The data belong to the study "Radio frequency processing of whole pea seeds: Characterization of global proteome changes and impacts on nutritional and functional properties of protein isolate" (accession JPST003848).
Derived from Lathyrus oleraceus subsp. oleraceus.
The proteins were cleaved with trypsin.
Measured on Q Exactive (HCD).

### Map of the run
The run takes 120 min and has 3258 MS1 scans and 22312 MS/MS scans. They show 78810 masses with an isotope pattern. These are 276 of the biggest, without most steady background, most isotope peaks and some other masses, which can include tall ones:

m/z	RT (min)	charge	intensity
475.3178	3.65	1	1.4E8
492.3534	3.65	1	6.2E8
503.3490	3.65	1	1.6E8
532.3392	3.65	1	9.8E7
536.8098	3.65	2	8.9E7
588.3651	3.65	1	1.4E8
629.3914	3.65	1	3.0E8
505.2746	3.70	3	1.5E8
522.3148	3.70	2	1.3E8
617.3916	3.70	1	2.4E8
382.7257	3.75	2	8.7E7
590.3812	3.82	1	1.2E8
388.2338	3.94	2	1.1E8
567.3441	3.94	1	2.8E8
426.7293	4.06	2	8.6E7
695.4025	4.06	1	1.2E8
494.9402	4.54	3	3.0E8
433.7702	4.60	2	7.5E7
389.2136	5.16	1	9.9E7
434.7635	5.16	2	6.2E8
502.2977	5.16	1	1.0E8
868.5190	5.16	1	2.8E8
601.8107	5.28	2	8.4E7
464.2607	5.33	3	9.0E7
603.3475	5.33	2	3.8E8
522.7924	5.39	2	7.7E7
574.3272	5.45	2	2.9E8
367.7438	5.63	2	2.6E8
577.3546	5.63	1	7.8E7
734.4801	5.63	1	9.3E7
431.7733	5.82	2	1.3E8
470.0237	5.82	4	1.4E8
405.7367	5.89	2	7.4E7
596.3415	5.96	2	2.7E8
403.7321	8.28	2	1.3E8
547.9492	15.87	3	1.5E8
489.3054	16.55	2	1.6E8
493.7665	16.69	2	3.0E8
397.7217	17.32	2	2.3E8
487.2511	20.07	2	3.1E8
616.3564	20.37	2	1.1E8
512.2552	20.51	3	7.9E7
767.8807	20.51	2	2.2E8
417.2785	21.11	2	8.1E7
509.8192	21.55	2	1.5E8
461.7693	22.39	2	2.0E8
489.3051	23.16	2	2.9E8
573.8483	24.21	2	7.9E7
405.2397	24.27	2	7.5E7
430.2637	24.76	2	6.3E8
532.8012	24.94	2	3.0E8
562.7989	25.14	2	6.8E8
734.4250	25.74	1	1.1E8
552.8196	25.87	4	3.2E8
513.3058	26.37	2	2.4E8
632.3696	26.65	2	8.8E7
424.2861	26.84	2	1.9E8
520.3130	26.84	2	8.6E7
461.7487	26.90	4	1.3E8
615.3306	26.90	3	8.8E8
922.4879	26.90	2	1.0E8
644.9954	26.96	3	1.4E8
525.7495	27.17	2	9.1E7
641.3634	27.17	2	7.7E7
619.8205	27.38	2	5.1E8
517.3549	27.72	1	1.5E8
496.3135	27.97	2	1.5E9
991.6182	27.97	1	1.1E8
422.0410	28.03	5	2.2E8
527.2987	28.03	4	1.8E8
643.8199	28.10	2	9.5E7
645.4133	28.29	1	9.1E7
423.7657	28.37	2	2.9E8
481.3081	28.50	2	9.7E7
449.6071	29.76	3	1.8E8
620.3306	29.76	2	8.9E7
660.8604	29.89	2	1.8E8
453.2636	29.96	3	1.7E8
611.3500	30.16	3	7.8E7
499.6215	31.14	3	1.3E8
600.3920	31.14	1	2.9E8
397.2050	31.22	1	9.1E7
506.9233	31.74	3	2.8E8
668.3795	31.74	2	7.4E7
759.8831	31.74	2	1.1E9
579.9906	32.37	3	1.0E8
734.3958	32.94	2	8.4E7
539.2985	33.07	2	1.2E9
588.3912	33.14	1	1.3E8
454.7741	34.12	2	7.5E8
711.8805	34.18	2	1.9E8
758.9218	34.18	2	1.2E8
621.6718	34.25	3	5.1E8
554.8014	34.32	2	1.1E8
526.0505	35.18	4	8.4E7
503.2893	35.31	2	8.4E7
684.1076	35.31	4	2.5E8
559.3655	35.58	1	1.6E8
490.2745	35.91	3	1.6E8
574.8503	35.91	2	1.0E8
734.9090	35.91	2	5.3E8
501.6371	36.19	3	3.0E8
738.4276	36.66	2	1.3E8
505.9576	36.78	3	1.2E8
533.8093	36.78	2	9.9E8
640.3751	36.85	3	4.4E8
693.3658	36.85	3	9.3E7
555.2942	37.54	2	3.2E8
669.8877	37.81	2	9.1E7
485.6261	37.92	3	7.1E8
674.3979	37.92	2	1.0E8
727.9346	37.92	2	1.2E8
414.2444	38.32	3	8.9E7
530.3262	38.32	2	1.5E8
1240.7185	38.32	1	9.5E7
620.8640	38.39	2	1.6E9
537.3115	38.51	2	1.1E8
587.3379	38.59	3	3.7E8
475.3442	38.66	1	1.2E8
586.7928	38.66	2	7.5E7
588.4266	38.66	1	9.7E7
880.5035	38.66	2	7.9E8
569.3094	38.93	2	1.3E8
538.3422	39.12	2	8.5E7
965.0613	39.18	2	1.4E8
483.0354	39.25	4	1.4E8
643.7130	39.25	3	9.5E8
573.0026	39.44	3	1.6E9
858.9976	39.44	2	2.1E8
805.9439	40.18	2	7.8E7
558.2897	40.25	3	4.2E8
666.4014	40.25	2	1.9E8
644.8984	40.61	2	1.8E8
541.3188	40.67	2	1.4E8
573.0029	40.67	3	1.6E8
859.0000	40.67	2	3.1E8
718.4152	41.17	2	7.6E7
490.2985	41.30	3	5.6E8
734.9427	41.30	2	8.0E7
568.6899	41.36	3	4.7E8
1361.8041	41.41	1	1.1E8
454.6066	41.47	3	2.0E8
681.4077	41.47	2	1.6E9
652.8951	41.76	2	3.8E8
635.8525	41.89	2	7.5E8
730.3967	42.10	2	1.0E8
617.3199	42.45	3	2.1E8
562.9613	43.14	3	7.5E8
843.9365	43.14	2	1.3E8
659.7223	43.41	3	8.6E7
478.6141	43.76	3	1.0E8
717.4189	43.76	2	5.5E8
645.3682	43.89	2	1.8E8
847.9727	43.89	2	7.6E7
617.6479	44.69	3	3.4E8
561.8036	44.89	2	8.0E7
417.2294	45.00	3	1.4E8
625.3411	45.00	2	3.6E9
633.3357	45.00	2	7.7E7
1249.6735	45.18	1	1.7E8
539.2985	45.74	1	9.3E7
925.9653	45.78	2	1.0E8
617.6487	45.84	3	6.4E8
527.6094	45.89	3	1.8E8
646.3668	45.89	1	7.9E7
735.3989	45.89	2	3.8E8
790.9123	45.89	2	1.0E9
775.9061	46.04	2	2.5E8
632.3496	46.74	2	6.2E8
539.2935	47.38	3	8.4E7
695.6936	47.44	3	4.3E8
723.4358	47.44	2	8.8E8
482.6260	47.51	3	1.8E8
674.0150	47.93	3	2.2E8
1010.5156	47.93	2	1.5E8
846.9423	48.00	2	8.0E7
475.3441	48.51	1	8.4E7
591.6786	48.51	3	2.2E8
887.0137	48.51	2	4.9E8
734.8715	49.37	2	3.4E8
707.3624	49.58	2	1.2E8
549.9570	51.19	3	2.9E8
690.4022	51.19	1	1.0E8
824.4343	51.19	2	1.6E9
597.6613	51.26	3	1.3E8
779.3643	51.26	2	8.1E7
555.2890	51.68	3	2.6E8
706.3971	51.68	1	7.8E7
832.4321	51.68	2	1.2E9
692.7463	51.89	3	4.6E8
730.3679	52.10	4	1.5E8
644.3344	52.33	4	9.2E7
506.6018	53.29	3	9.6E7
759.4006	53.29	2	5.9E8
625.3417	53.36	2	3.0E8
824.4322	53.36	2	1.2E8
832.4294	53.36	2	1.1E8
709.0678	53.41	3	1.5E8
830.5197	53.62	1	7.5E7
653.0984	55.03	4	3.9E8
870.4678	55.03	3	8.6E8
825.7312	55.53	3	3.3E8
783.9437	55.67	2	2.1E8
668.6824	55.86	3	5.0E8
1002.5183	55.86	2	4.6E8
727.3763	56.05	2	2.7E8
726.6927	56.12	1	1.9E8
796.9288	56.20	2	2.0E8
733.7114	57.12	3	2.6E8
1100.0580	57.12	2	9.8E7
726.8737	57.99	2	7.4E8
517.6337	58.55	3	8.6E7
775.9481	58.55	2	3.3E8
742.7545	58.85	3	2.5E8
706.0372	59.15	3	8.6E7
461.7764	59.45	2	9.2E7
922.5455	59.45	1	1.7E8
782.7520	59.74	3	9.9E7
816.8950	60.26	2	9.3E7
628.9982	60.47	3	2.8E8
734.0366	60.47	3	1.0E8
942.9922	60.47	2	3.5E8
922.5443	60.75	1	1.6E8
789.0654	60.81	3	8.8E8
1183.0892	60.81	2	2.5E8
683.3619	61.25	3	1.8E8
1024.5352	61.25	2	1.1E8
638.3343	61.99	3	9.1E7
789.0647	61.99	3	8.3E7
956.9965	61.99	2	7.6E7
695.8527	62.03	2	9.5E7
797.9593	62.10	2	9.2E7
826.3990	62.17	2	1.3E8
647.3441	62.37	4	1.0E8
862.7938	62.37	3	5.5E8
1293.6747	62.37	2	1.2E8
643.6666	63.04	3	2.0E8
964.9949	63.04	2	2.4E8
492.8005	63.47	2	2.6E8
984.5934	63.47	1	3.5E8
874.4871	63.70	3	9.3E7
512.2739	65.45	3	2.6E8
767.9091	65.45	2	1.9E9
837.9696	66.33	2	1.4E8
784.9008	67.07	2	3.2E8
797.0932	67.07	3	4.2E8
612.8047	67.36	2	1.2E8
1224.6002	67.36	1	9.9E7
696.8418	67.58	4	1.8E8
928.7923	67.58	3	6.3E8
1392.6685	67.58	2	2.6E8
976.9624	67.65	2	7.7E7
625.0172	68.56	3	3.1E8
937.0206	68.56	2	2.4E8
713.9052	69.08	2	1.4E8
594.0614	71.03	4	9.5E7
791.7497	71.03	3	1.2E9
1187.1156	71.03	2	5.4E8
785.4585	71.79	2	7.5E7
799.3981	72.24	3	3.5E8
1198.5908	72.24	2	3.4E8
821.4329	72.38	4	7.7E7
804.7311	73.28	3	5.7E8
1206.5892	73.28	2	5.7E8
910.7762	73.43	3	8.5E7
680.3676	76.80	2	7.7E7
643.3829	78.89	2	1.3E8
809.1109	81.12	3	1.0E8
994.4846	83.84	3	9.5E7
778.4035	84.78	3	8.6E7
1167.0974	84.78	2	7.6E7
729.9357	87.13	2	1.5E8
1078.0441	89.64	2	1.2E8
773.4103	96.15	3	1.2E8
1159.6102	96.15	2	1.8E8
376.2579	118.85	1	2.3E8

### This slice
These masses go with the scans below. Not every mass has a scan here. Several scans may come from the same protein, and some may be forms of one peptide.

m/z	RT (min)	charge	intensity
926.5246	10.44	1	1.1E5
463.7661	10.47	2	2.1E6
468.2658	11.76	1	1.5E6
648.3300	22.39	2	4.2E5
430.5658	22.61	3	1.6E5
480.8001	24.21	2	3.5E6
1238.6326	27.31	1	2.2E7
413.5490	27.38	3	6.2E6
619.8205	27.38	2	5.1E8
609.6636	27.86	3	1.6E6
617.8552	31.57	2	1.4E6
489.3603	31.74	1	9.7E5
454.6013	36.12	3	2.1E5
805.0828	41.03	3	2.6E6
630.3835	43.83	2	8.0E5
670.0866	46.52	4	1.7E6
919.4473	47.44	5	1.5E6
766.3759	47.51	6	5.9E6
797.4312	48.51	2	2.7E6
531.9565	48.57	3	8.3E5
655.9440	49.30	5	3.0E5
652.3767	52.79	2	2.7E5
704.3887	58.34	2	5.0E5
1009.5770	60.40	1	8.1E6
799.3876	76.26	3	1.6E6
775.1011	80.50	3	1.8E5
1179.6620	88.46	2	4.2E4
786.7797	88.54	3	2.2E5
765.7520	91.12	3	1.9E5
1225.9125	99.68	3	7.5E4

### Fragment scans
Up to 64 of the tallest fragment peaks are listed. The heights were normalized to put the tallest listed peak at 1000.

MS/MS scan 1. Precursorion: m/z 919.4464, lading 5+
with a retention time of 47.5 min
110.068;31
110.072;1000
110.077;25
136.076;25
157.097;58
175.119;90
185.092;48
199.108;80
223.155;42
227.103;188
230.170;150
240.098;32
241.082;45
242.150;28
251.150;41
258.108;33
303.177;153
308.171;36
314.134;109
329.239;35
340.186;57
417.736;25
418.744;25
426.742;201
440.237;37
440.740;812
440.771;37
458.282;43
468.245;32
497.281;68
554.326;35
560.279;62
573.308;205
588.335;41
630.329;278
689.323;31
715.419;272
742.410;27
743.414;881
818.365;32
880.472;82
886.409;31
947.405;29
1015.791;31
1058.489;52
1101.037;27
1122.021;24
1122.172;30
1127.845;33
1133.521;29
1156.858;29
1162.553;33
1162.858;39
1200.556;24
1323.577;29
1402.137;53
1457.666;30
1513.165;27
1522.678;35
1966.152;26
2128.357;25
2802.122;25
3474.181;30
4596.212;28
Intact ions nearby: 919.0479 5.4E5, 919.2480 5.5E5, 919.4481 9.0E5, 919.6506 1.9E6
What each peak is: y1 +R = 175.12, y2 +Q = 303.18, y4 +QE = 560.28, y5 +E = 689.32, y6 +E = 818.37, y7 +E = 947.41, y20²⁺ = 1402.14, y23³⁺ +LQE = 1058.49, y26³⁺ +SPE = 1162.86, y27³⁺ +I = 1200.56, b1 +(+229.16)-V = 329.24, b2 +E = 458.28, b3 +D = 573.31, b4 +G = 630.33, b5 +L = 743.41, b6 +H = 880.47, b6²⁺ = 440.74, b7²⁺ +I = 497.28, b9-H2O²⁺ = 588.34, a5 = 715.42, int(SP-CO) = 157.10, int(SP) = 185.09, int(PE-CO) = 199.11, int(LH-CO) = 223.16, int(PE) = 227.10, int(QE-H2O) = 240.10, int(LQ) = 242.15, int(LH) = 251.15, int(QE) = 258.11, int(GLH) = 308.17, int(SPE) = 314.13, int(PEL) = 340.19, int(PELQ) = 468.25, H immonium = 110.07, tag ion = 230.17
Ranking:
1. (+229.16)-VEDGLHIISPELQEEEEQ(+0.98)SHSQRK(+229.16)EEEEEEQEQR picked at isotope +1, probability 0.30
2. (+229.16)-VEDGLHIISPELQEEEEQSHSQ(+0.98)RK(+229.16)EEEEEEQEQR picked at isotope +1, probability 0.30
3. (+229.16)-VEDGLHIISPELQEEEEQSHSQRK(+229.16)EEEEEEQEQR picked at isotope +2, probability 0.20
4. (+229.16)-VEDGLHIISPELQ(+0.98)EEEEQSHSQRK(+229.16)EEEEEEQEQR picked at isotope +1, probability 0.05

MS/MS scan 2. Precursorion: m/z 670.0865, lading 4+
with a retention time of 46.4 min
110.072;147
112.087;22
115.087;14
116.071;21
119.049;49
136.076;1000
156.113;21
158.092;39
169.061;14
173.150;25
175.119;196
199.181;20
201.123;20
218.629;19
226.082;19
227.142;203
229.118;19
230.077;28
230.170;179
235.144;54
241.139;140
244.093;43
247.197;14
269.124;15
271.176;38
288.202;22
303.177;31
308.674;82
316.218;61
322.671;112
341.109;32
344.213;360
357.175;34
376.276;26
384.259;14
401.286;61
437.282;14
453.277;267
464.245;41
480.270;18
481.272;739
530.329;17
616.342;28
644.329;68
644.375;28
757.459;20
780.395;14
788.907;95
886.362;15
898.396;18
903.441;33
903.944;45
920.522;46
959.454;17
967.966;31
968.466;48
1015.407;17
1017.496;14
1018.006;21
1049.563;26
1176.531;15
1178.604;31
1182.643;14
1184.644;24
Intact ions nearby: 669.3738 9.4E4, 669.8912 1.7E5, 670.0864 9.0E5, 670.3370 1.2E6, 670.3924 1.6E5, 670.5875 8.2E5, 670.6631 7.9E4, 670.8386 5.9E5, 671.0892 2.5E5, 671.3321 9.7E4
What each peak is: y1 +R = 175.12, y2 +I = 288.20, y3 +L = 401.29, y4 +E = 530.33, y5 +N = 644.38, y6 +I = 757.46, y7 +Y = 920.52, y8 +E = 1049.56, y9 +E = 1178.60, y13²⁺ = 788.91, y16²⁺ +GGD = 903.44, y17²⁺ +E = 967.97, b1 +(+229.16)-N = 344.21, b2 +H = 481.27, b2²⁺ = 241.14, b3 +Y = 644.33, b3²⁺ = 322.67, y1-NH3 = 158.09, y2-NH3 = 271.18, y3-NH3 = 384.26, y13-NH3²⁺ = 780.40, y17-NH3²⁺ = 959.45, b2-NH3 = 464.25, a1 = 316.22, a2 = 453.28, a3 = 616.34, int(VE-CO) = 201.12, int(NE-H2O) = 226.08, int(VE) = 229.12, int(GGD) = 230.08, int(NE) = 244.09, int(INE) = 357.18, H immonium = 110.07, R-NH3 immonium = 112.09, Y immonium = 136.08, tag ion = 230.17, y16²⁺+i = 903.94, y17²⁺+i = 968.47
Ranking:
1. (+229.16)-NHYVEGGDAGNREEYINELIR, probability 0.99

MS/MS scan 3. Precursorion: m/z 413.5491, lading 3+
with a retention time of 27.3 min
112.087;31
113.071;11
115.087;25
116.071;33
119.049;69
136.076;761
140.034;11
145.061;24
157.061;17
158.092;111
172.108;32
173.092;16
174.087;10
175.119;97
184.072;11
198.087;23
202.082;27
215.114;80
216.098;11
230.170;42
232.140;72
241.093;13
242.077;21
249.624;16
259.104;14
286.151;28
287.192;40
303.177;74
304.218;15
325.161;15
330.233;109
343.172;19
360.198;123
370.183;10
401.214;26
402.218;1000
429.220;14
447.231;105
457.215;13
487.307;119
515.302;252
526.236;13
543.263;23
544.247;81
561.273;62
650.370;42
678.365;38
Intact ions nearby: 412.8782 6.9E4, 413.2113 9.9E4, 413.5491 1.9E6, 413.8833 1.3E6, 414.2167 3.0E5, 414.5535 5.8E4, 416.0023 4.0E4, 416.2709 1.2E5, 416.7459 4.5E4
What each peak is: y1 +R = 175.12, y2 +G = 232.14, y3 +A = 303.18, y4 +G = 360.20, y5 +S = 447.23, y6 +N = 561.27, b1 +(+229.16)-G = 287.19, b2 +D = 402.22, b3 +L = 515.30, b4 +Y = 678.37, y1-NH3 = 158.09, y2-NH3 = 215.11, y3-NH3 = 286.15, y4-NH3 = 343.17, y5-H2O = 429.22, y6-H2O = 543.26, y6-NH3 = 544.25, a3 = 487.31, a4 = 650.37, int(SG) = 145.06, int(NS-CO) = 174.09, int(NS-H2O) = 184.07, int(SGA-H2O) = 198.09, int(NS) = 202.08, int(SGA) = 216.10, int(NSG-H2O) = 241.09, int(NSG) = 259.10, R-NH3 immonium = 112.09, Y immonium = 136.08, tag ion = 230.17
Ranking:
1. (+229.16)-GDLYNSGAGR, probability 0.99

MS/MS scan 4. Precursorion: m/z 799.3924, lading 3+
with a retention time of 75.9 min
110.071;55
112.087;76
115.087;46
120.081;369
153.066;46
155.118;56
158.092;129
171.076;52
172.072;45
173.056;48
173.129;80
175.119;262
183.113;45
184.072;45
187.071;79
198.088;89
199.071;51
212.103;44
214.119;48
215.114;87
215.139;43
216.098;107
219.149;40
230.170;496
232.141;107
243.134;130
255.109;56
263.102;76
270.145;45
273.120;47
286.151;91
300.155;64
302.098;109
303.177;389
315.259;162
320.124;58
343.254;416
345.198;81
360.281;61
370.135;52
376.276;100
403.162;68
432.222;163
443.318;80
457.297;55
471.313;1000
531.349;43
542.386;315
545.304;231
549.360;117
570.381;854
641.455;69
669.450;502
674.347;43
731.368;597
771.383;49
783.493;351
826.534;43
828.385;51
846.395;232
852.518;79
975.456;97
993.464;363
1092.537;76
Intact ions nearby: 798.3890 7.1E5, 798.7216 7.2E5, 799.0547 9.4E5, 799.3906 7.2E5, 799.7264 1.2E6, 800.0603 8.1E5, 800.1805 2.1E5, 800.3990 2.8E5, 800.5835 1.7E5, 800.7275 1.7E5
What each peak is: none made
Ranking: unassigned

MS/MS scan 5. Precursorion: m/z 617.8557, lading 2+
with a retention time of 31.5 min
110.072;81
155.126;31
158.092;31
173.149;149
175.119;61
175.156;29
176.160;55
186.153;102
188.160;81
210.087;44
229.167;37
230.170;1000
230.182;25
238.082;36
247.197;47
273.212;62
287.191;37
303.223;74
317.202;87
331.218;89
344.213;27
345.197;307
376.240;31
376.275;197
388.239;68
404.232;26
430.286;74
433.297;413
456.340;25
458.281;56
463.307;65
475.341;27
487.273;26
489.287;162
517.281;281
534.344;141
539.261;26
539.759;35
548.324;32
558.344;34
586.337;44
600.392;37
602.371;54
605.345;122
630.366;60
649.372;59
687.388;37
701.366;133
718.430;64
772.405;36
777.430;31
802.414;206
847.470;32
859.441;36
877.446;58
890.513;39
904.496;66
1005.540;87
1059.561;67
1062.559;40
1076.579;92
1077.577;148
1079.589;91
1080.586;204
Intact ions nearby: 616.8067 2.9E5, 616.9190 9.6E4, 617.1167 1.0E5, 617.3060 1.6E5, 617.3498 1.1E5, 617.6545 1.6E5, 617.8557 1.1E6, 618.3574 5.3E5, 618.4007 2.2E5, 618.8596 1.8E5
What each peak is: y1 +K(+229.16) = 376.28, y2 +G = 433.30, y3 +D = 548.32, y4 +G = 605.35, y5 +I = 718.43, y6 +E = 847.47, y7 +G = 904.50, b1 +(+229.16)-T = 331.22, b2 +G = 388.24, b3 +E = 517.28, b4 +I = 630.37, b5 +G = 687.39, b6 +D = 802.41, b7 +G = 859.44, a1 = 303.22, a3 = 489.29, a4 = 602.37, tag ion = 230.17
Ranking:
1. (+229.16)-TGEIGDGK(+229.16), probability 0.99

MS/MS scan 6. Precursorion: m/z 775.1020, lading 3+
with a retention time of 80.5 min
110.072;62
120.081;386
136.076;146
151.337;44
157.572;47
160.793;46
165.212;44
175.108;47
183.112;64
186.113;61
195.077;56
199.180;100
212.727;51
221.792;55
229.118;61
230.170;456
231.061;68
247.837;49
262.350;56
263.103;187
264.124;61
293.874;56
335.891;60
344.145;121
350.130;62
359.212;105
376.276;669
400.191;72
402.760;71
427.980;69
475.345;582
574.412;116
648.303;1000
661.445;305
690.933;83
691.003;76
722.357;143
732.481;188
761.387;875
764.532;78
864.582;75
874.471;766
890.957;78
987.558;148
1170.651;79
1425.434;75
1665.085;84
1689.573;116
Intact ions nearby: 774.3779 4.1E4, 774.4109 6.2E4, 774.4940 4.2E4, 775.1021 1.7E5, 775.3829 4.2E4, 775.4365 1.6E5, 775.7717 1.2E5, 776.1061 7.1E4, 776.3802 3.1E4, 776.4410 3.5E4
What each peak is: y1 +K(+229.16) = 376.28, y2 +V = 475.35, y3 +V = 574.41, y4 +S = 661.45, y5 +A = 732.48, b1 +(+229.16)-E = 359.21, b4 +SSD = 648.30, b5 +I = 761.39, b6 +I = 874.47, b7 +I = 987.56, int(DI) = 229.12, int(DD) = 231.06, int(LDD) = 344.15, F immonium = 120.08, tag ion = 230.17
Ranking:
1. (+229.16)-ESSDIIILDDNFASVVK(+229.16), probability 0.99

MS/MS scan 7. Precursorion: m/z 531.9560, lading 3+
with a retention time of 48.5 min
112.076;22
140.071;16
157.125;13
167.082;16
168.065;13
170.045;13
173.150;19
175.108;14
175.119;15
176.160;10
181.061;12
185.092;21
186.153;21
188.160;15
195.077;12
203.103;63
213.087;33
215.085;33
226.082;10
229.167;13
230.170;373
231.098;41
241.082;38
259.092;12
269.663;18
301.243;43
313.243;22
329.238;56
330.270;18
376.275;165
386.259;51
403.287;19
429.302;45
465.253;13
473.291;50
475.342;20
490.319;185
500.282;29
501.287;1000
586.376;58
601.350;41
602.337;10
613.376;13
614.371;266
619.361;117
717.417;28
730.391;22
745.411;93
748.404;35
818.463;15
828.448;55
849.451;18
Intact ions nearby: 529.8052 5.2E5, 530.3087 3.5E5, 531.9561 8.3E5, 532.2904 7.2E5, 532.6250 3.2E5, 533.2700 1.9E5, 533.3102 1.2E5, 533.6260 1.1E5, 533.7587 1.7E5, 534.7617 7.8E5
What each peak is: y1 +K(+229.16) = 376.28, y2 +N = 490.32, y3 +E = 619.36, y4 +E = 748.40, y5 +T = 849.45, b1 +(+229.16)-V = 329.24, b2 +G = 386.26, b3 +D = 501.29, b4 +I = 614.37, b5 +M = 745.41, y3-H2O = 601.35, y3-NH3 = 602.34, y4-H2O = 730.39, b6-H2O = 828.45, a1 = 301.24, a3 = 473.29, a4 = 586.38, a5 = 717.42, int(TE-CO) = 203.10, int(TE-H2O) = 213.09, int(TE) = 231.10, int(EE-H2O) = 241.08, int(EE) = 259.09, tag ion = 230.17
Ranking:
1. (+229.16)-VGDIMTEENK(+229.16), probability 0.99

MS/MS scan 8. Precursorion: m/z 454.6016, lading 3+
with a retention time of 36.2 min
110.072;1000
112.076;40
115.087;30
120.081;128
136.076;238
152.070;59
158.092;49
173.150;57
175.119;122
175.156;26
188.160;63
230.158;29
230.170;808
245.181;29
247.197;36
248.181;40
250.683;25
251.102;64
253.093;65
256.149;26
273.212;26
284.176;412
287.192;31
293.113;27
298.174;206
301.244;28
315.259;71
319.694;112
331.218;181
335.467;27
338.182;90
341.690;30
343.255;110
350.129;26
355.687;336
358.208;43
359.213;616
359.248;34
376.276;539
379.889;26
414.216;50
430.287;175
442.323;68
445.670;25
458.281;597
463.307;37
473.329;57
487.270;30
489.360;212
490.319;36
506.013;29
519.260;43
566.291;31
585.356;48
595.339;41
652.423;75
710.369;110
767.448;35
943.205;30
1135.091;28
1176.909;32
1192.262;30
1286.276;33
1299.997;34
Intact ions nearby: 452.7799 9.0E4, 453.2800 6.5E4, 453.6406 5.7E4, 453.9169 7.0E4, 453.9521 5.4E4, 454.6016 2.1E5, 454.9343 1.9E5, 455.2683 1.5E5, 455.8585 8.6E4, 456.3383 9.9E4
What each peak is: y1 +K(+229.16) = 376.28, y2 +L = 489.36, y2²⁺ = 245.18, y3 +Y = 652.42, y4 +D = 767.45, b1 +(+229.16)-E = 359.21, b2 +V = 458.28, b3 +H = 595.34, b3²⁺ = 298.17, b4 +D = 710.37, b4²⁺ = 355.69, y1-NH3 = 359.25, a1 = 331.22, a2 = 430.29, int(HD) = 253.09, H immonium = 110.07, Y immonium = 136.08, tag ion = 230.17
Ranking:
1. (+229.16)-EVHDYLK(+229.16), probability 0.99

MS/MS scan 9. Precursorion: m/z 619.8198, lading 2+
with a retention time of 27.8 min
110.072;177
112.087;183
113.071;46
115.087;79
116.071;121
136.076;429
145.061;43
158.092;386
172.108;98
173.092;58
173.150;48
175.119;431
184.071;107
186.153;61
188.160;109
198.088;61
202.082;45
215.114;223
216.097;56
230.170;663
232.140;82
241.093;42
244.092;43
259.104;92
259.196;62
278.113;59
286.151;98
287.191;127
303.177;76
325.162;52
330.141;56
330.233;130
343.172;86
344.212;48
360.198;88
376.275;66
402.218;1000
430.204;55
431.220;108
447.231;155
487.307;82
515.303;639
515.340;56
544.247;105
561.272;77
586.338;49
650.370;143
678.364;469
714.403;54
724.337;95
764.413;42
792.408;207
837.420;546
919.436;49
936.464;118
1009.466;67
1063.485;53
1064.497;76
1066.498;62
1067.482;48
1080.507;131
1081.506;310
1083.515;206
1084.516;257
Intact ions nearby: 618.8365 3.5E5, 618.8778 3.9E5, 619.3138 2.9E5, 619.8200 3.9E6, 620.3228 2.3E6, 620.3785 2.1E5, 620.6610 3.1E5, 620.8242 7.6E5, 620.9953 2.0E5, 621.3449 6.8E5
Same neutral mass as scan 3, in a different charge state. Recurring here: scan 3's b3, b4, y1, y2, y3, y4, y5 and y6.
What each peak is: y1 +R = 175.12, y2 +G = 232.14, y3 +A = 303.18, y4 +G = 360.20, y5 +S = 447.23, y6 +N = 561.27, y7 +Y = 724.34, y8 +L = 837.42, b1 +(+229.16)-G = 287.19, b2 +D = 402.22, b3 +L = 515.30, b4 +Y = 678.36, b5 +N = 792.41, b7 +SG = 936.46, y1-NH3 = 158.09, y2-NH3 = 215.11, y3-NH3 = 286.15, y4-NH3 = 343.17, y5-NH3 = 430.20, y6-NH3 = 544.25, b7-NH3 = 919.44, a1 = 259.20, a3 = 487.31, a4 = 650.37, a5 = 764.41, int(SG) = 145.06, int(NS-H2O) = 184.07, int(SGA-H2O) = 198.09, int(NS) = 202.08, int(SGA) = 216.10, int(NSG-H2O) = 241.09, int(NSG) = 259.10, int(YN) = 278.11, int(NSGA) = 330.14, R-NH3 immonium = 112.09, Y immonium = 136.08, tag ion = 230.17
Ranking:
1. (+229.16)-GDLYNSGAGR, probability 0.99

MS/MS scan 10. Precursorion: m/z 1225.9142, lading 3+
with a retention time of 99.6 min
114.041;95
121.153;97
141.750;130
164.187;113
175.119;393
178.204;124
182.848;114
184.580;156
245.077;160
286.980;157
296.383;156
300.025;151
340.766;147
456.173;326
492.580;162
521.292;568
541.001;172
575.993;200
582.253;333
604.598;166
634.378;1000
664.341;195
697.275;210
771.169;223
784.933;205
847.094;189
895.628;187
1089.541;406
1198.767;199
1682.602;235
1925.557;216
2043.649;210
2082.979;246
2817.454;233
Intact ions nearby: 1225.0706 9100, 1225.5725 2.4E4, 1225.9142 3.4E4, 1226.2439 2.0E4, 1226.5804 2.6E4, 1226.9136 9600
What each peak is: y1 +R = 175.12, y4 +EYD = 582.25, y5 +D = 697.28, b2 +(+229.16)-YQ = 521.29, b3 +L = 634.38, b7 = 1089.54, int(PNED) = 456.17
Ranking:
1. (+229.16)-YQLPNEDLDSLISVTTDEDLENMIDEYDR picked at isotope +1, probability 0.50
2. (+229.16)-YQLPNEDLDALITVTTDEDVENM(+15.99)IDEYDR picked at isotope +1, probability 0.05

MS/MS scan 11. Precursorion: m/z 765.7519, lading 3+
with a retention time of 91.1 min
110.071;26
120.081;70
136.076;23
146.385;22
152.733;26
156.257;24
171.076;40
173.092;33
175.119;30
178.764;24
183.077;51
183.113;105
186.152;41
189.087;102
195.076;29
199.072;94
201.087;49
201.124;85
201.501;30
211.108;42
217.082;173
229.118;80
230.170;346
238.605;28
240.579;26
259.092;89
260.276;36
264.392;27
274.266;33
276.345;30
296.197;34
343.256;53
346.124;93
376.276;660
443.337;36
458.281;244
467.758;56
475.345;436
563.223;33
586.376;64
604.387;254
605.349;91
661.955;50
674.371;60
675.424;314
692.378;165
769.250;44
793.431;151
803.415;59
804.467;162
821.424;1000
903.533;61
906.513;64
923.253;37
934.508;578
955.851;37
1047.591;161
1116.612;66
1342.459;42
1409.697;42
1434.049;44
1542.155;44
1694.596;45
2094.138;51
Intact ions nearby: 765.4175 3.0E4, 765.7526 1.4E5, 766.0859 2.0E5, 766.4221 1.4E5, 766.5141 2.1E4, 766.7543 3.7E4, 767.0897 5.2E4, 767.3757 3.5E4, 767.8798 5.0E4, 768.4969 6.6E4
What each peak is: y1 +K(+229.16) = 376.28, y2 +V = 475.35, y3 +E = 604.39, y4 +A = 675.42, y5 +E = 804.47, y6 +V = 903.53, b1 +(+229.16)-L = 343.26, b2 +D = 458.28, b3 +F = 605.35, b4 +S = 692.38, b5 +E = 821.42, b6 +I = 934.51, b7 +L = 1047.59, y3-H2O = 586.38, y12-H2O²⁺ = 793.43, b4-H2O = 674.37, b5-H2O = 803.42, b8-H2O = 1116.61, a6 = 906.51, int(EA-CO) = 173.09, int(EA-H2O) = 183.08, int(LS-H2O) = 183.11, int(SE-CO) = 189.09, int(SE-H2O) = 199.07, int(EA) = 201.09, int(LS) = 201.12, int(EV-H2O) = 211.11, int(SE) = 217.08, int(EV) = 229.12, int(EE) = 259.09, int(SEE) = 346.12, F immonium = 120.08, tag ion = 230.17
Ranking:
1. (+229.16)-LDFSEILSEEVEAEVK(+229.16), probability 0.99

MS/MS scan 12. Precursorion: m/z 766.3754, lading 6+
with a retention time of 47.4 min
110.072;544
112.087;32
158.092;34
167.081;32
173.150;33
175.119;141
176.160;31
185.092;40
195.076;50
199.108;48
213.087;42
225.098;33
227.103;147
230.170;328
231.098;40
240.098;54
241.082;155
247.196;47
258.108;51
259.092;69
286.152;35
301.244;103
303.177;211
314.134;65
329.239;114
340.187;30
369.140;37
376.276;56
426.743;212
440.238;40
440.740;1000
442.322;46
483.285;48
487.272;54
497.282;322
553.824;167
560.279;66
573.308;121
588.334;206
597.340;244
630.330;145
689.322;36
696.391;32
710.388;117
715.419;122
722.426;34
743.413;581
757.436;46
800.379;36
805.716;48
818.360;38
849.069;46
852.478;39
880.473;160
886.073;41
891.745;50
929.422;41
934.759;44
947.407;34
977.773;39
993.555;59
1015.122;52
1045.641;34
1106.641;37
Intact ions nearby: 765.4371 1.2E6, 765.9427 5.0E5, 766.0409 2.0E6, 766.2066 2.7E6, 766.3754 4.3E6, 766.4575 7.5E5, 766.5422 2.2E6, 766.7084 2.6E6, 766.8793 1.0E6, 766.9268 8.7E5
What each peak is: y1 +R = 175.12, y2 +Q = 303.18, y4 +QE = 560.28, y5 +E = 689.32, y6 +E = 818.36, y7 +E = 947.41, y17³⁺ = 805.72, y19³⁺ +EE = 891.75, y20³⁺ +E = 934.76, y21³⁺ +E = 977.77, b1 +(+229.16)-V = 329.24, b3 +ED = 573.31, b4 +G = 630.33, b5 +L = 743.41, b6 +H = 880.47, b6²⁺ = 440.74, b7 +I = 993.56, b7²⁺ = 497.28, b8 +I = 1106.64, b8²⁺ = 553.82, b9²⁺ +S = 597.34, b11²⁺ +PE = 710.39, y1-NH3 = 158.09, y2-NH3 = 286.15, b9-H2O²⁺ = 588.33, a1 = 301.24, a5 = 715.42, a6 = 852.48, int(SP-H2O) = 167.08, int(SP) = 185.09, int(PE-CO) = 199.11, int(SH) = 225.10, int(PE) = 227.10, int(EE-CO) = 231.10, int(QE-H2O) = 240.10, int(EE-H2O) = 241.08, int(QE) = 258.11, int(EE) = 259.09, int(SPE) = 314.13, int(PEL) = 340.19, H immonium = 110.07, R-NH3 immonium = 112.09, tag ion = 230.17
Ranking:
1. (+229.16)-VEDGLHIISPELQEEEEQSHSQRK(+229.16)EEEEEEQEQR picked at isotope +2, probability 0.95

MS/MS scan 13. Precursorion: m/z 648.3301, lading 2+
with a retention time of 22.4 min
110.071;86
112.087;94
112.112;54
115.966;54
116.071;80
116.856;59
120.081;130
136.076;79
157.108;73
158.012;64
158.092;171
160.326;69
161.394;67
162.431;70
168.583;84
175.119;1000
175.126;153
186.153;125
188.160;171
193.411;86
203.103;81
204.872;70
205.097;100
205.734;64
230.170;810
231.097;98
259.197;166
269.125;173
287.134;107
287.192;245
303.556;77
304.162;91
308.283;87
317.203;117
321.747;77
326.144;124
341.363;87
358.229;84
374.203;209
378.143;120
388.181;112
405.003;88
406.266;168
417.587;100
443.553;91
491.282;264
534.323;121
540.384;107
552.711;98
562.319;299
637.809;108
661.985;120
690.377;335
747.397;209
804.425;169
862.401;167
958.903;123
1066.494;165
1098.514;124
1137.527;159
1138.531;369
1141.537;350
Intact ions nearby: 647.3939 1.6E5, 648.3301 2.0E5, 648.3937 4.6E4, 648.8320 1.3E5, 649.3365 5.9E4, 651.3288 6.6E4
What each peak is: y1 +R = 175.12, y2 +E = 304.16, y9 = 862.40, b1 +(+229.16)-G = 287.19, b3 +FG = 491.28, b4 +A = 562.32, b5 +Q = 690.38, b6 +G = 747.40, b7 +G = 804.43, y1-H2O = 157.11, y1-NH3 = 158.09, y2-NH3 = 287.13, y3-NH3 = 388.18, a1 = 259.20, a2 = 406.27, a4 = 534.32, R-NH3 immonium = 112.09, F immonium = 120.08, tag ion = 230.17
Ranking:
1. (+229.16)-GFGAQGGSTER, probability 0.99

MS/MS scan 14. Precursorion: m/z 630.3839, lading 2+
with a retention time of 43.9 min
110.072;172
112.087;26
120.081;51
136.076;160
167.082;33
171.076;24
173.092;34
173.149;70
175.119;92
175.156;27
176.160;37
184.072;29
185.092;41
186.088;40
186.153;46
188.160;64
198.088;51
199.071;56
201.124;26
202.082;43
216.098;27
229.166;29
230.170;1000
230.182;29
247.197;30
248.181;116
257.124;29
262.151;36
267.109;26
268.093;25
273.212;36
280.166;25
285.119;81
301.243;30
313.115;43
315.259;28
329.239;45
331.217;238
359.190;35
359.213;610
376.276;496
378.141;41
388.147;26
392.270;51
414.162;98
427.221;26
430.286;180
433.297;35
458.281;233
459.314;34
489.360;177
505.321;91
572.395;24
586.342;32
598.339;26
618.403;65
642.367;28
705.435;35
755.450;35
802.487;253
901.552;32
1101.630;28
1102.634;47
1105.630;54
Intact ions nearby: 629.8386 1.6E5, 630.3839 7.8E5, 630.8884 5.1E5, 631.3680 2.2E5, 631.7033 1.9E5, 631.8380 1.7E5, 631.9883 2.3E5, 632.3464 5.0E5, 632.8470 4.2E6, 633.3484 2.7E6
What each peak is: y1 +K(+229.16) = 376.28, y2 +E = 505.32, y3 +I = 618.40, y4 +S = 705.44, y5 +P = 802.49, y6 +V = 901.55, b1 +(+229.16)-E = 359.21, b2 +V = 458.28, b4 +PS = 642.37, b5 +I = 755.45, a1 = 331.22, a2 = 430.29, int(PSIE) = 427.22, tag ion = 230.17
Ranking:
1. (+229.16)-EVPSIEK(+229.16), probability 0.99

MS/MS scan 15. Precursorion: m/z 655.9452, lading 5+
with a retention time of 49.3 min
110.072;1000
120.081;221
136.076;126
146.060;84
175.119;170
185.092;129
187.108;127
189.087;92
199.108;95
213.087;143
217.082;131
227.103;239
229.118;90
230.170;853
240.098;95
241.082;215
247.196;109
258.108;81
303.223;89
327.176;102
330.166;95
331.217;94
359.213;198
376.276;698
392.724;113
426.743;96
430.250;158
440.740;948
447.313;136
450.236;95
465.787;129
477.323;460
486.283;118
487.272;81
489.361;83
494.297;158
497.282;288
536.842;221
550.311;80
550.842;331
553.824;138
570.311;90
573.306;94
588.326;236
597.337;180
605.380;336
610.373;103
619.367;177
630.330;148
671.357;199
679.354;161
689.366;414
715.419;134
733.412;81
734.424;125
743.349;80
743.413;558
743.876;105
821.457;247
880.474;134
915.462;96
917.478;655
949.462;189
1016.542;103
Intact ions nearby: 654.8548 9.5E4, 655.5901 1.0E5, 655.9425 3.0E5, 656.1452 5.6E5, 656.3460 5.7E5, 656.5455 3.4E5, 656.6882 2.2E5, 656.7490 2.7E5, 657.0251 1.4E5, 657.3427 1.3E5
What each peak is: y1 +K(+229.16) = 376.28, y6²⁺ = 486.28, y7²⁺ +Q = 550.31, y9²⁺ +EE = 679.35, y10²⁺ +E = 743.88, b3 +(+229.16)-VED = 573.31, b4 +G = 630.33, b5 +L = 743.41, b6 +H = 880.47, b6²⁺ = 440.74, b7²⁺ +I = 497.28, b8²⁺ +I = 553.82, b9²⁺ +S = 597.34, a5 = 715.42, H immonium = 110.07, tag ion = 230.17
Ranking:
1. (+229.16)-VEDGLHIISPELQEEEEQSHSQRK(+229.16), probability 0.98

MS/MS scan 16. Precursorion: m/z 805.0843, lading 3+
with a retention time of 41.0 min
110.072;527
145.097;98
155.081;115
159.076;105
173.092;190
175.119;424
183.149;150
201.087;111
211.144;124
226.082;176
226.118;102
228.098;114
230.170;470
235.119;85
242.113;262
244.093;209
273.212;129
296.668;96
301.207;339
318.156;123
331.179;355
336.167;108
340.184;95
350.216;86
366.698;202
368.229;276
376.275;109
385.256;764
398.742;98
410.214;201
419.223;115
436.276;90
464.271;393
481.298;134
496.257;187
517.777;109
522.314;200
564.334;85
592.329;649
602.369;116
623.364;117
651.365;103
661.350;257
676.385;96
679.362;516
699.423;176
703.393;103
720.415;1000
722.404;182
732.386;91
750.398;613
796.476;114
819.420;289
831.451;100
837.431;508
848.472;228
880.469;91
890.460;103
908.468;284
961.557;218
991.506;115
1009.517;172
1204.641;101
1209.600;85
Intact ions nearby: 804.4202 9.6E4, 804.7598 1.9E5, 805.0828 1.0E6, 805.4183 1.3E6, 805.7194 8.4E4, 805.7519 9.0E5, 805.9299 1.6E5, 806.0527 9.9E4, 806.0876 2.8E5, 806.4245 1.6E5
What each peak is: y1 +R = 175.12, y3 +PI = 385.26, y4 +H = 522.31, y5 +T = 623.36, y6 +P = 720.42, y7 +Q = 848.47, y8 +L = 961.56, y10 +NE = 1204.64, b1 +(+229.16)-A = 301.21, b2 +Y = 464.27, b3 +Q = 592.33, b4 +S = 679.36, b5 +A = 750.40, b6 +S = 837.43, b7 +A = 908.47, b8 +T = 1009.52, b10 +AE = 1209.60, y3-NH3 = 368.23, y6-NH3 = 703.39, y7-NH3 = 831.45, b4-H2O = 661.35, b5-H2O = 732.39, b6-H2O = 819.42, b7-H2O = 890.46, b8-H2O = 991.51, a1 = 273.21, a2 = 436.28, a3 = 564.33, a4 = 651.37, a5 = 722.40, a7 = 880.47, int(AT-CO) = 145.10, int(AT-H2O) = 155.08, int(SA) = 159.08, int(AT) = 173.09, int(PI-CO) = 183.15, int(AE) = 201.09, int(PI) = 211.14, int(EN-H2O) = 226.08, int(QP) = 226.12, int(HP) = 235.12, int(EN) = 244.09, int(PTH-H2O) = 318.16, int(PTH) = 336.17, H immonium = 110.07, tag ion = 230.17
Ranking:
1. (+229.16)-AYQSASATAENELQPTHPIR, probability 0.99

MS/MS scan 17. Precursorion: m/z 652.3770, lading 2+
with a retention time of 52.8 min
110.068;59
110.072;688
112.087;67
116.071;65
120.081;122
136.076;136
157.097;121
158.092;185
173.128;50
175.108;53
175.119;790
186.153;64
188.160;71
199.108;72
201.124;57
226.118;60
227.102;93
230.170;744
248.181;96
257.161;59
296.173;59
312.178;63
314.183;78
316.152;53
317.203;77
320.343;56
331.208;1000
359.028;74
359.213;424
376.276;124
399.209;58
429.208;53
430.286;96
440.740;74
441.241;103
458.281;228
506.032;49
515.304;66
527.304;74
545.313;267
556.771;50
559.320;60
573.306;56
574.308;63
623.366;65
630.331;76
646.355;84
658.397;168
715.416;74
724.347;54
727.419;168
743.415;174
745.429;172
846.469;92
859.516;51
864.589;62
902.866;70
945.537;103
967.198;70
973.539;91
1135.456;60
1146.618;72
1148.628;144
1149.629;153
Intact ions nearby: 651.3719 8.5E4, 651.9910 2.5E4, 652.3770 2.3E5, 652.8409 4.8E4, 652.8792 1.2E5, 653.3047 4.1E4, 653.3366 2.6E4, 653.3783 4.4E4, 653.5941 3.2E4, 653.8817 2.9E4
What each peak is: y1 +R = 175.12, y3 +GV = 331.21, y5 +LD = 559.32, y6 +S = 646.36, y8 +SI = 846.47, y9 +V = 945.54, b1 +(+229.16)-E = 359.21, b2 +V = 458.28, b3 +S = 545.31, b4 +I = 658.40, b5 +S = 745.43, b7 +LD = 973.54, y1-NH3 = 158.09, y2-NH3 = 257.16, y3-NH3 = 314.18, y4-NH3 = 429.21, b3-H2O = 527.30, b5-H2O = 727.42, a2 = 430.29, int(GV) = 157.10, int(SI-CO) = 173.13, int(SI) = 201.12, int(SLD) = 316.15, R-NH3 immonium = 112.09, tag ion = 230.17
Ranking:
1. (+229.16)-EVSISLDGVR, probability 0.99

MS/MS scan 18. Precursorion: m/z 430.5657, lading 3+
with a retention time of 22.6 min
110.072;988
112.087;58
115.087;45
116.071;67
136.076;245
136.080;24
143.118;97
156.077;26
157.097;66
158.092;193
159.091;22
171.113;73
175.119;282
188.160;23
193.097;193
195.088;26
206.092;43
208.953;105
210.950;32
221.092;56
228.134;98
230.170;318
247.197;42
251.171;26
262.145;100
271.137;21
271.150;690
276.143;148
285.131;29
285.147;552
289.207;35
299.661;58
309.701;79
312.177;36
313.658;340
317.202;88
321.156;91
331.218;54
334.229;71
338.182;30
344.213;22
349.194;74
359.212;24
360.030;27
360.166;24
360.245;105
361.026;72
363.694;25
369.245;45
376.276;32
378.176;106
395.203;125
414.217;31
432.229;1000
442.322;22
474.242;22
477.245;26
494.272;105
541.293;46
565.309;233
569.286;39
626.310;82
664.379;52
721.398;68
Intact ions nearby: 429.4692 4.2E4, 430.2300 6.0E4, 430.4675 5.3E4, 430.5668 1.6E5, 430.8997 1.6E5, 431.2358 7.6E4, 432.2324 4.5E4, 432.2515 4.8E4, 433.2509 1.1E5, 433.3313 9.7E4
What each peak is: y1 +R = 175.12, y2 +Y = 338.18, y3 +G = 395.20, y4 +V = 494.27, y5 +A = 565.31, y6 +V = 664.38, y7 +G = 721.40, b1 +(+229.16)-S = 317.20, b2 +D = 432.23, b3 +H = 569.29, b3²⁺ = 285.15, b4 +G = 626.31, b4²⁺ = 313.66, y1-NH3 = 158.09, y2-NH3 = 321.16, y3-NH3 = 378.18, y4-NH3 = 477.25, b2-H2O = 414.22, b3-H2O²⁺ = 276.14, a1 = 289.21, a3 = 541.29, int(VA-CO) = 143.12, int(GV) = 157.10, int(VA) = 171.11, int(GY-CO) = 193.10, int(HG) = 195.09, int(GY) = 221.09, int(GVA) = 228.13, H immonium = 110.07, R-NH3 immonium = 112.09, Y immonium = 136.08, tag ion = 230.17
Ranking:
1. (+229.16)-SDHGVAVGYR, probability 0.99

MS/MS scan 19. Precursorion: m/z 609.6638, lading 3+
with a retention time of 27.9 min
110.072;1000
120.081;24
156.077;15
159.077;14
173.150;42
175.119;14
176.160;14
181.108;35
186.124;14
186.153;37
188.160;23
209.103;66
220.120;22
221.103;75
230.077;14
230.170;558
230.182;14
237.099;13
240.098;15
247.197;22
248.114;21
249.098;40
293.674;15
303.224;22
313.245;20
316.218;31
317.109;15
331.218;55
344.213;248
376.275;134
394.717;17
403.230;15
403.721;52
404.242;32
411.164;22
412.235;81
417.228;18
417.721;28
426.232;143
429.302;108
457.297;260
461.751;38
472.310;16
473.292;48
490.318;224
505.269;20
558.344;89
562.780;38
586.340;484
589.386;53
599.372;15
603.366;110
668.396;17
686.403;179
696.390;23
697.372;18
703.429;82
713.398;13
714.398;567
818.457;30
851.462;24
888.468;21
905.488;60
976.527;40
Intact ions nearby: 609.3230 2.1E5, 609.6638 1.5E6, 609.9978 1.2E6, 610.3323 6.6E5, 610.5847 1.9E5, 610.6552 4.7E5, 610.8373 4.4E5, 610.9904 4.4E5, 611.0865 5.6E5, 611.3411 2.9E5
What each peak is: y1 +K(+229.16) = 376.28, y2 +N = 490.32, y3 +V = 589.39, y4 +N = 703.43, y5 +D = 818.46, y6 +S = 905.49, y7 +A = 976.53, b1 +(+229.16)-N = 344.21, b2 +I = 457.30, b3 +E = 586.34, b4 +Q = 714.40, b5 +H = 851.46, b5²⁺ = 426.23, b6²⁺ +A = 461.75, b7²⁺ +S = 505.27, b8²⁺ +D = 562.78, y2-H2O = 472.31, y2-NH3 = 473.29, y4-NH3 = 686.40, y6-NH3 = 888.47, b4-H2O = 696.39, b4-NH3 = 697.37, b5-H2O²⁺ = 417.23, b5-NH3²⁺ = 417.72, a1 = 316.22, a2 = 429.30, a3 = 558.34, int(AS) = 159.08, int(HA-CO) = 181.11, int(HA) = 209.10, int(DN) = 230.08, int(SDN) = 317.11, int(HASD) = 411.16, H immonium = 110.07, tag ion = 230.17
Ranking:
1. (+229.16)-NIEQHASDNVNK(+229.16), probability 0.99

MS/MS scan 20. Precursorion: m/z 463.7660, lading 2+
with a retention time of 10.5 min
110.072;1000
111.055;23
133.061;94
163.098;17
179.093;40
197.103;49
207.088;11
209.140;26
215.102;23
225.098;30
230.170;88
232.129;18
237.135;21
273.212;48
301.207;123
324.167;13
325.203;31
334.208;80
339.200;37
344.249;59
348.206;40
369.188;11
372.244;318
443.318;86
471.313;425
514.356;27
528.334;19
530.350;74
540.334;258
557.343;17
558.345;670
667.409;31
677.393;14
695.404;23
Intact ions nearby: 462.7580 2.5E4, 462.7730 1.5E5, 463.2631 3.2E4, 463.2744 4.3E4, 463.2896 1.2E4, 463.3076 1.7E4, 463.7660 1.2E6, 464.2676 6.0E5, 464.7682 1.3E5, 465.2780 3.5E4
What each peak is: y1 +N = 133.06, y2 +V = 232.13, y3 +H = 369.19, b1 +(+229.16)-A = 301.21, b2 +A = 372.24, b3 +V = 471.31, b4 +S = 558.35, b5 +H = 695.40, b5²⁺ = 348.21, y2-NH3 = 215.10, b4-H2O = 540.33, b5-H2O = 677.39, b5-H2O²⁺ = 339.20, a1 = 273.21, a2 = 344.25, a3 = 443.32, a4 = 530.35, a5 = 667.41, int(SH-CO) = 197.10, int(SH-H2O) = 207.09, int(HV-CO) = 209.14, int(SH) = 225.10, int(HV) = 237.14, int(VSH) = 324.17, H immonium = 110.07, tag ion = 230.17
Ranking:
1. (+229.16)-AAVSHVN, probability 0.99

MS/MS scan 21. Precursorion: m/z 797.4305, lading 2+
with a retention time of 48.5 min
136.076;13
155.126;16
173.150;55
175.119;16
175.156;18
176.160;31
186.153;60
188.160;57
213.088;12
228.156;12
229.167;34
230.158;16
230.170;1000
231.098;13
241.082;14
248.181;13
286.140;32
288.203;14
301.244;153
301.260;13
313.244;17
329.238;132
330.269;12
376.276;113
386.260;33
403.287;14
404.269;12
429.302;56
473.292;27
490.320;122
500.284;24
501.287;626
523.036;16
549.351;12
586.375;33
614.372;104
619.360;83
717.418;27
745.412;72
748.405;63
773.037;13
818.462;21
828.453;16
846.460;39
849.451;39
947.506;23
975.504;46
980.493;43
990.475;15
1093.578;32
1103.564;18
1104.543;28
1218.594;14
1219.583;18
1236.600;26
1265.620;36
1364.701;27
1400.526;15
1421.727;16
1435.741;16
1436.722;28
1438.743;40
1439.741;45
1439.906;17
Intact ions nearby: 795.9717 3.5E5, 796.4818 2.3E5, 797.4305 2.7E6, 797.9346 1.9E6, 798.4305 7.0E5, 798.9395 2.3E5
Same neutral mass as scan 7, in a different charge state and at about the same time. Shared peaks include scan 7's b3, b4, b5, y1, y2, y3, y4 and y5.
What each peak is: y1 +K(+229.16) = 376.28, y2 +N = 490.32, y3 +E = 619.36, y4 +E = 748.41, y5 +T = 849.45, y6 +M = 980.49, y7 +I = 1093.58, y9 +GD = 1265.62, b1 +(+229.16)-V = 329.24, b2 +G = 386.26, b3 +D = 501.29, b4 +I = 614.37, b5 +M = 745.41, b6 +T = 846.46, b7 +E = 975.50, b8 +E = 1104.54, b9 +N = 1218.59, b6-H2O = 828.45, a1 = 301.24, a3 = 473.29, a4 = 586.38, a5 = 717.42, a6 = 818.46, a7 = 947.51, int(TE-H2O) = 213.09, int(TE) = 231.10, int(GDI) = 286.14, tag ion = 230.17
Ranking:
1. (+229.16)-VGDIMTEENK(+229.16), probability 0.99

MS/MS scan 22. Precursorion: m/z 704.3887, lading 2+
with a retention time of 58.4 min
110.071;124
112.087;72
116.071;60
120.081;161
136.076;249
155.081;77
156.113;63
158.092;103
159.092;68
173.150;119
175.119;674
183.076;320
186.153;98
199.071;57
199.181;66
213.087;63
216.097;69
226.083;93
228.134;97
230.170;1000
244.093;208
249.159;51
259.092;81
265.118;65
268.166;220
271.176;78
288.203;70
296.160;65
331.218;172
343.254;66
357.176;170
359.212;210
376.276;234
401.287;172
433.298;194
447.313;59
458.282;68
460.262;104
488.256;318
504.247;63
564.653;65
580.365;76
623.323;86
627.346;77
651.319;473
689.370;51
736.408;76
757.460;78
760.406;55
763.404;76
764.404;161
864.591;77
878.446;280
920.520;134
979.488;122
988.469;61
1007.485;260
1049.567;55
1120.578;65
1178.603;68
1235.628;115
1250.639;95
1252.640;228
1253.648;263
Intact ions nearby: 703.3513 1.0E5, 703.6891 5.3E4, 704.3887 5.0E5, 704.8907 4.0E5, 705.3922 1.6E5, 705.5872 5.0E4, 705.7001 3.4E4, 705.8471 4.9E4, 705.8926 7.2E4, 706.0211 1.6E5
Compared with scan 2, the neutral mass is about 1269.55 Da lighter. Shared peaks include that scan's y1, y2, y3, y6, y7 and y8.
What each peak is: y1 +R = 175.12, y2 +I = 288.20, y3 +L = 401.29, y6 +INE = 757.46, y7 +Y = 920.52, y8 +E = 1049.57, b1 +(+229.16)-E = 359.21, b2 +E = 488.26, b3 +Y = 651.32, b4 +I = 764.40, b5 +N = 878.45, b6 +E = 1007.49, b7 +L = 1120.58, y1-NH3 = 158.09, y2-NH3 = 271.18, y5-NH3 = 627.35, a1 = 331.22, a2 = 460.26, a3 = 623.32, a4 = 736.41, a6 = 979.49, int(NE-CO) = 216.10, int(NE-H2O) = 226.08, int(IN) = 228.13, int(NE) = 244.09, int(INE) = 357.18, R-NH3 immonium = 112.09, Y immonium = 136.08, tag ion = 230.17
Ranking:
1. (+229.16)-EEYINELIR, probability 0.99

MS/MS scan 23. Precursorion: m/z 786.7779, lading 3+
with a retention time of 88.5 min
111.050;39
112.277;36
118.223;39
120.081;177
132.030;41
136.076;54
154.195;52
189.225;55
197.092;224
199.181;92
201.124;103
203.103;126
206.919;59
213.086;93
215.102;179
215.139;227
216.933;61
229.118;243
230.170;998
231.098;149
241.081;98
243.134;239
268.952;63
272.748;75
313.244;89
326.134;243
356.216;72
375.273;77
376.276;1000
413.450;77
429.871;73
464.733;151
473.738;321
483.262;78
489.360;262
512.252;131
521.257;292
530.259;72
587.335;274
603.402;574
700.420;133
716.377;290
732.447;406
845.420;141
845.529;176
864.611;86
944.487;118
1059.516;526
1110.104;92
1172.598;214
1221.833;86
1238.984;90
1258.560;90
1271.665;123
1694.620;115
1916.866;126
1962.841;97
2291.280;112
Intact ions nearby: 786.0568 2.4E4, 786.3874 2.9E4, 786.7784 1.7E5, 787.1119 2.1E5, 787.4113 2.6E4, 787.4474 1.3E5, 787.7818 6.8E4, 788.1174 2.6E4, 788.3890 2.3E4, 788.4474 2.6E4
What each peak is: y1 +K(+229.16) = 376.28, y2 +L = 489.36, y3 +N = 603.40, y4 +E = 732.45, y5 +L = 845.53, b2 +(+42.01)-AT = 215.10, b6 = 944.49, b7 +D = 1059.52, b7²⁺ = 530.26, b8 +L = 1172.60, b9 +V = 1271.67, b2-H2O = 197.09, b3-H2O = 326.13, b7-H2O²⁺ = 521.26, int(DL-CO) = 201.12, int(TE-CO) = 203.10, int(TE-H2O) = 213.09, int(EI-CO) = 215.14, int(DL) = 229.12, int(TE) = 231.10, int(EI) = 243.13, int(EIL) = 356.22, int(NK(+229.16)D) = 587.34, int(NK(+229.16)DL) = 700.42, int(ENK(+229.16)D) = 716.38, tag ion = 230.17
Ranking:
1. (+42.01)-ATEENK(+229.16)DLVEILENLK(+229.16), probability 0.99

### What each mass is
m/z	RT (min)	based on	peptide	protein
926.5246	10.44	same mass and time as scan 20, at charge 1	(+229.16)-AAVSHVN	Cupin type-1 domain-containing protein (A0A9D4W9W0)
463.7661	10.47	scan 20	(+229.16)-AAVSHVN	Cupin type-1 domain-containing protein (A0A9D4W9W0)
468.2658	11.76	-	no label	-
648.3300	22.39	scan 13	(+229.16)-GFGAQGGSTER	Beta-galactosidase (A0A9D4XTJ1)
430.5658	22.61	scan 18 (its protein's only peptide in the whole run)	(+229.16)-SDHGVAVGYR	PB1 domain-containing protein (A0A9D5A842) (rests on one peptide)
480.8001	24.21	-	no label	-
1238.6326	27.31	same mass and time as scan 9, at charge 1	(+229.16)-GDLYNSGAGR	Cupin type-1 domain-containing protein (A0A9D4W9W0)
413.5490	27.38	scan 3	(+229.16)-GDLYNSGAGR	Cupin type-1 domain-containing protein (A0A9D4W9W0)
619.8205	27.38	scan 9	(+229.16)-GDLYNSGAGR	Cupin type-1 domain-containing protein (A0A9D4W9W0)
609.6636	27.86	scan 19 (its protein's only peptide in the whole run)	(+229.16)-NIEQHASDNVNK(+229.16)	Ras- protein RABE1a (Q41024) (rests on one peptide)
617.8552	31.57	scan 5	(+229.16)-TGEIGDGK(+229.16)	Beta-galactosidase (A0A9D4XTJ1)
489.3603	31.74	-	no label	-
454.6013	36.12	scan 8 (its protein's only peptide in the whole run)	(+229.16)-EVHDYLK(+229.16)	Vacuolar protein sorting-associated protein 29 (A0A9D4Y6T5) (rests on one peptide)
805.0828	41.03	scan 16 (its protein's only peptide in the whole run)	(+229.16)-AYQSASATAENELQPTHPIR	14-3-3 protein 9 (A0A9D4X3V0) (rests on one peptide)
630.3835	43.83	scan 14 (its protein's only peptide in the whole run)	(+229.16)-EVPSIEK(+229.16)	Clathrin light chain (A0A9D5H0Z2) (rests on one peptide)
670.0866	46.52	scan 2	(+229.16)-NHYVEGGDAGNREEYINELIR	60S ribosomal protein L7-4 (A0A9D5GYW1)
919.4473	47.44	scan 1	(+229.16)-VEDGLHIISPELQEEEEQ(+0.98)SHSQRK(+229.16)EEEEEEQEQR picked at isotope +1 (uncertain)	Cupin type-1 domain-containing protein (A0A9D4W9W0)
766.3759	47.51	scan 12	(+229.16)-VEDGLHIISPELQEEEEQSHSQRK(+229.16)EEEEEEQEQR picked at isotope +2	Cupin type-1 domain-containing protein (A0A9D4W9W0)
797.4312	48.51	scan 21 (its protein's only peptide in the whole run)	(+229.16)-VGDIMTEENK(+229.16)	CBS domain-containing protein cbsx3 (A0A9D5B9J6) (rests on one peptide)
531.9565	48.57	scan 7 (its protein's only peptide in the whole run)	(+229.16)-VGDIMTEENK(+229.16)	CBS domain-containing protein cbsx3 (A0A9D5B9J6) (rests on one peptide)
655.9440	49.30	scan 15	(+229.16)-VEDGLHIISPELQEEEEQSHSQRK(+229.16)	Cupin type-1 domain-containing protein (A0A9D4W9W0)
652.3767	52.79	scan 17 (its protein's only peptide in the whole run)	(+229.16)-EVSISLDGVR	N-acetyltransferase domain-containing protein (A0A9D4Y4B2) (rests on one peptide)
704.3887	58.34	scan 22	(+229.16)-EEYINELIR	60S ribosomal protein L7-4 (A0A9D5GYW1)
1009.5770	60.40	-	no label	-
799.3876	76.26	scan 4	no label	-
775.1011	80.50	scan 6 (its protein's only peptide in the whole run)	(+229.16)-ESSDIIILDDNFASVVK(+229.16)	Calcium-transporting ATPase (A0A9D5GYH7) (rests on one peptide)
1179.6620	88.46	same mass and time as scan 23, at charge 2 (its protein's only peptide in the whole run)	(+42.01)-ATEENK(+229.16)DLVEILENLK(+229.16)	Molybdopterin synthase catalytic subunit (A0A9D4WYA8) (rests on one peptide)
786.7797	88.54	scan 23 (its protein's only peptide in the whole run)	(+42.01)-ATEENK(+229.16)DLVEILENLK(+229.16)	Molybdopterin synthase catalytic subunit (A0A9D4WYA8) (rests on one peptide)
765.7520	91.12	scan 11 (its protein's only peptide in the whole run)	(+229.16)-LDFSEILSEEVEAEVK(+229.16)	Ribosomal RNA processing protein 1 A (A0A9D4VTM8) (rests on one peptide)
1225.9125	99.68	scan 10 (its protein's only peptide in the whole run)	(+229.16)-YQLPNEDLDSLISVTTDEDLENMIDEYDR picked at isotope +1 (uncertain)	PB1 domain-containing protein (A0A9D5A842), if the peptide is right (rests on one peptide)

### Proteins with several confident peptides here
- Scans 1, 3, 9, 12, 15 and 20: 4 peptides of Cupin type-1 domain-containing protein (KIW84_063801, A0A9D4W9W0). These scans cover residues 268-301, 410-419 and 520-526 of its 566 residues.
- Scans 2 and 22: 2 peptides of 60S ribosomal protein L7-4 (KIW84_013959, A0A9D5GYW1). These scans cover residues 221-241 of its 244 residues.
- Scans 5 and 13: 2 peptides of Beta-galactosidase (KIW84_030866, A0A9D4XTJ1). These scans cover residues 134-144 and 183-190 of its 227 residues.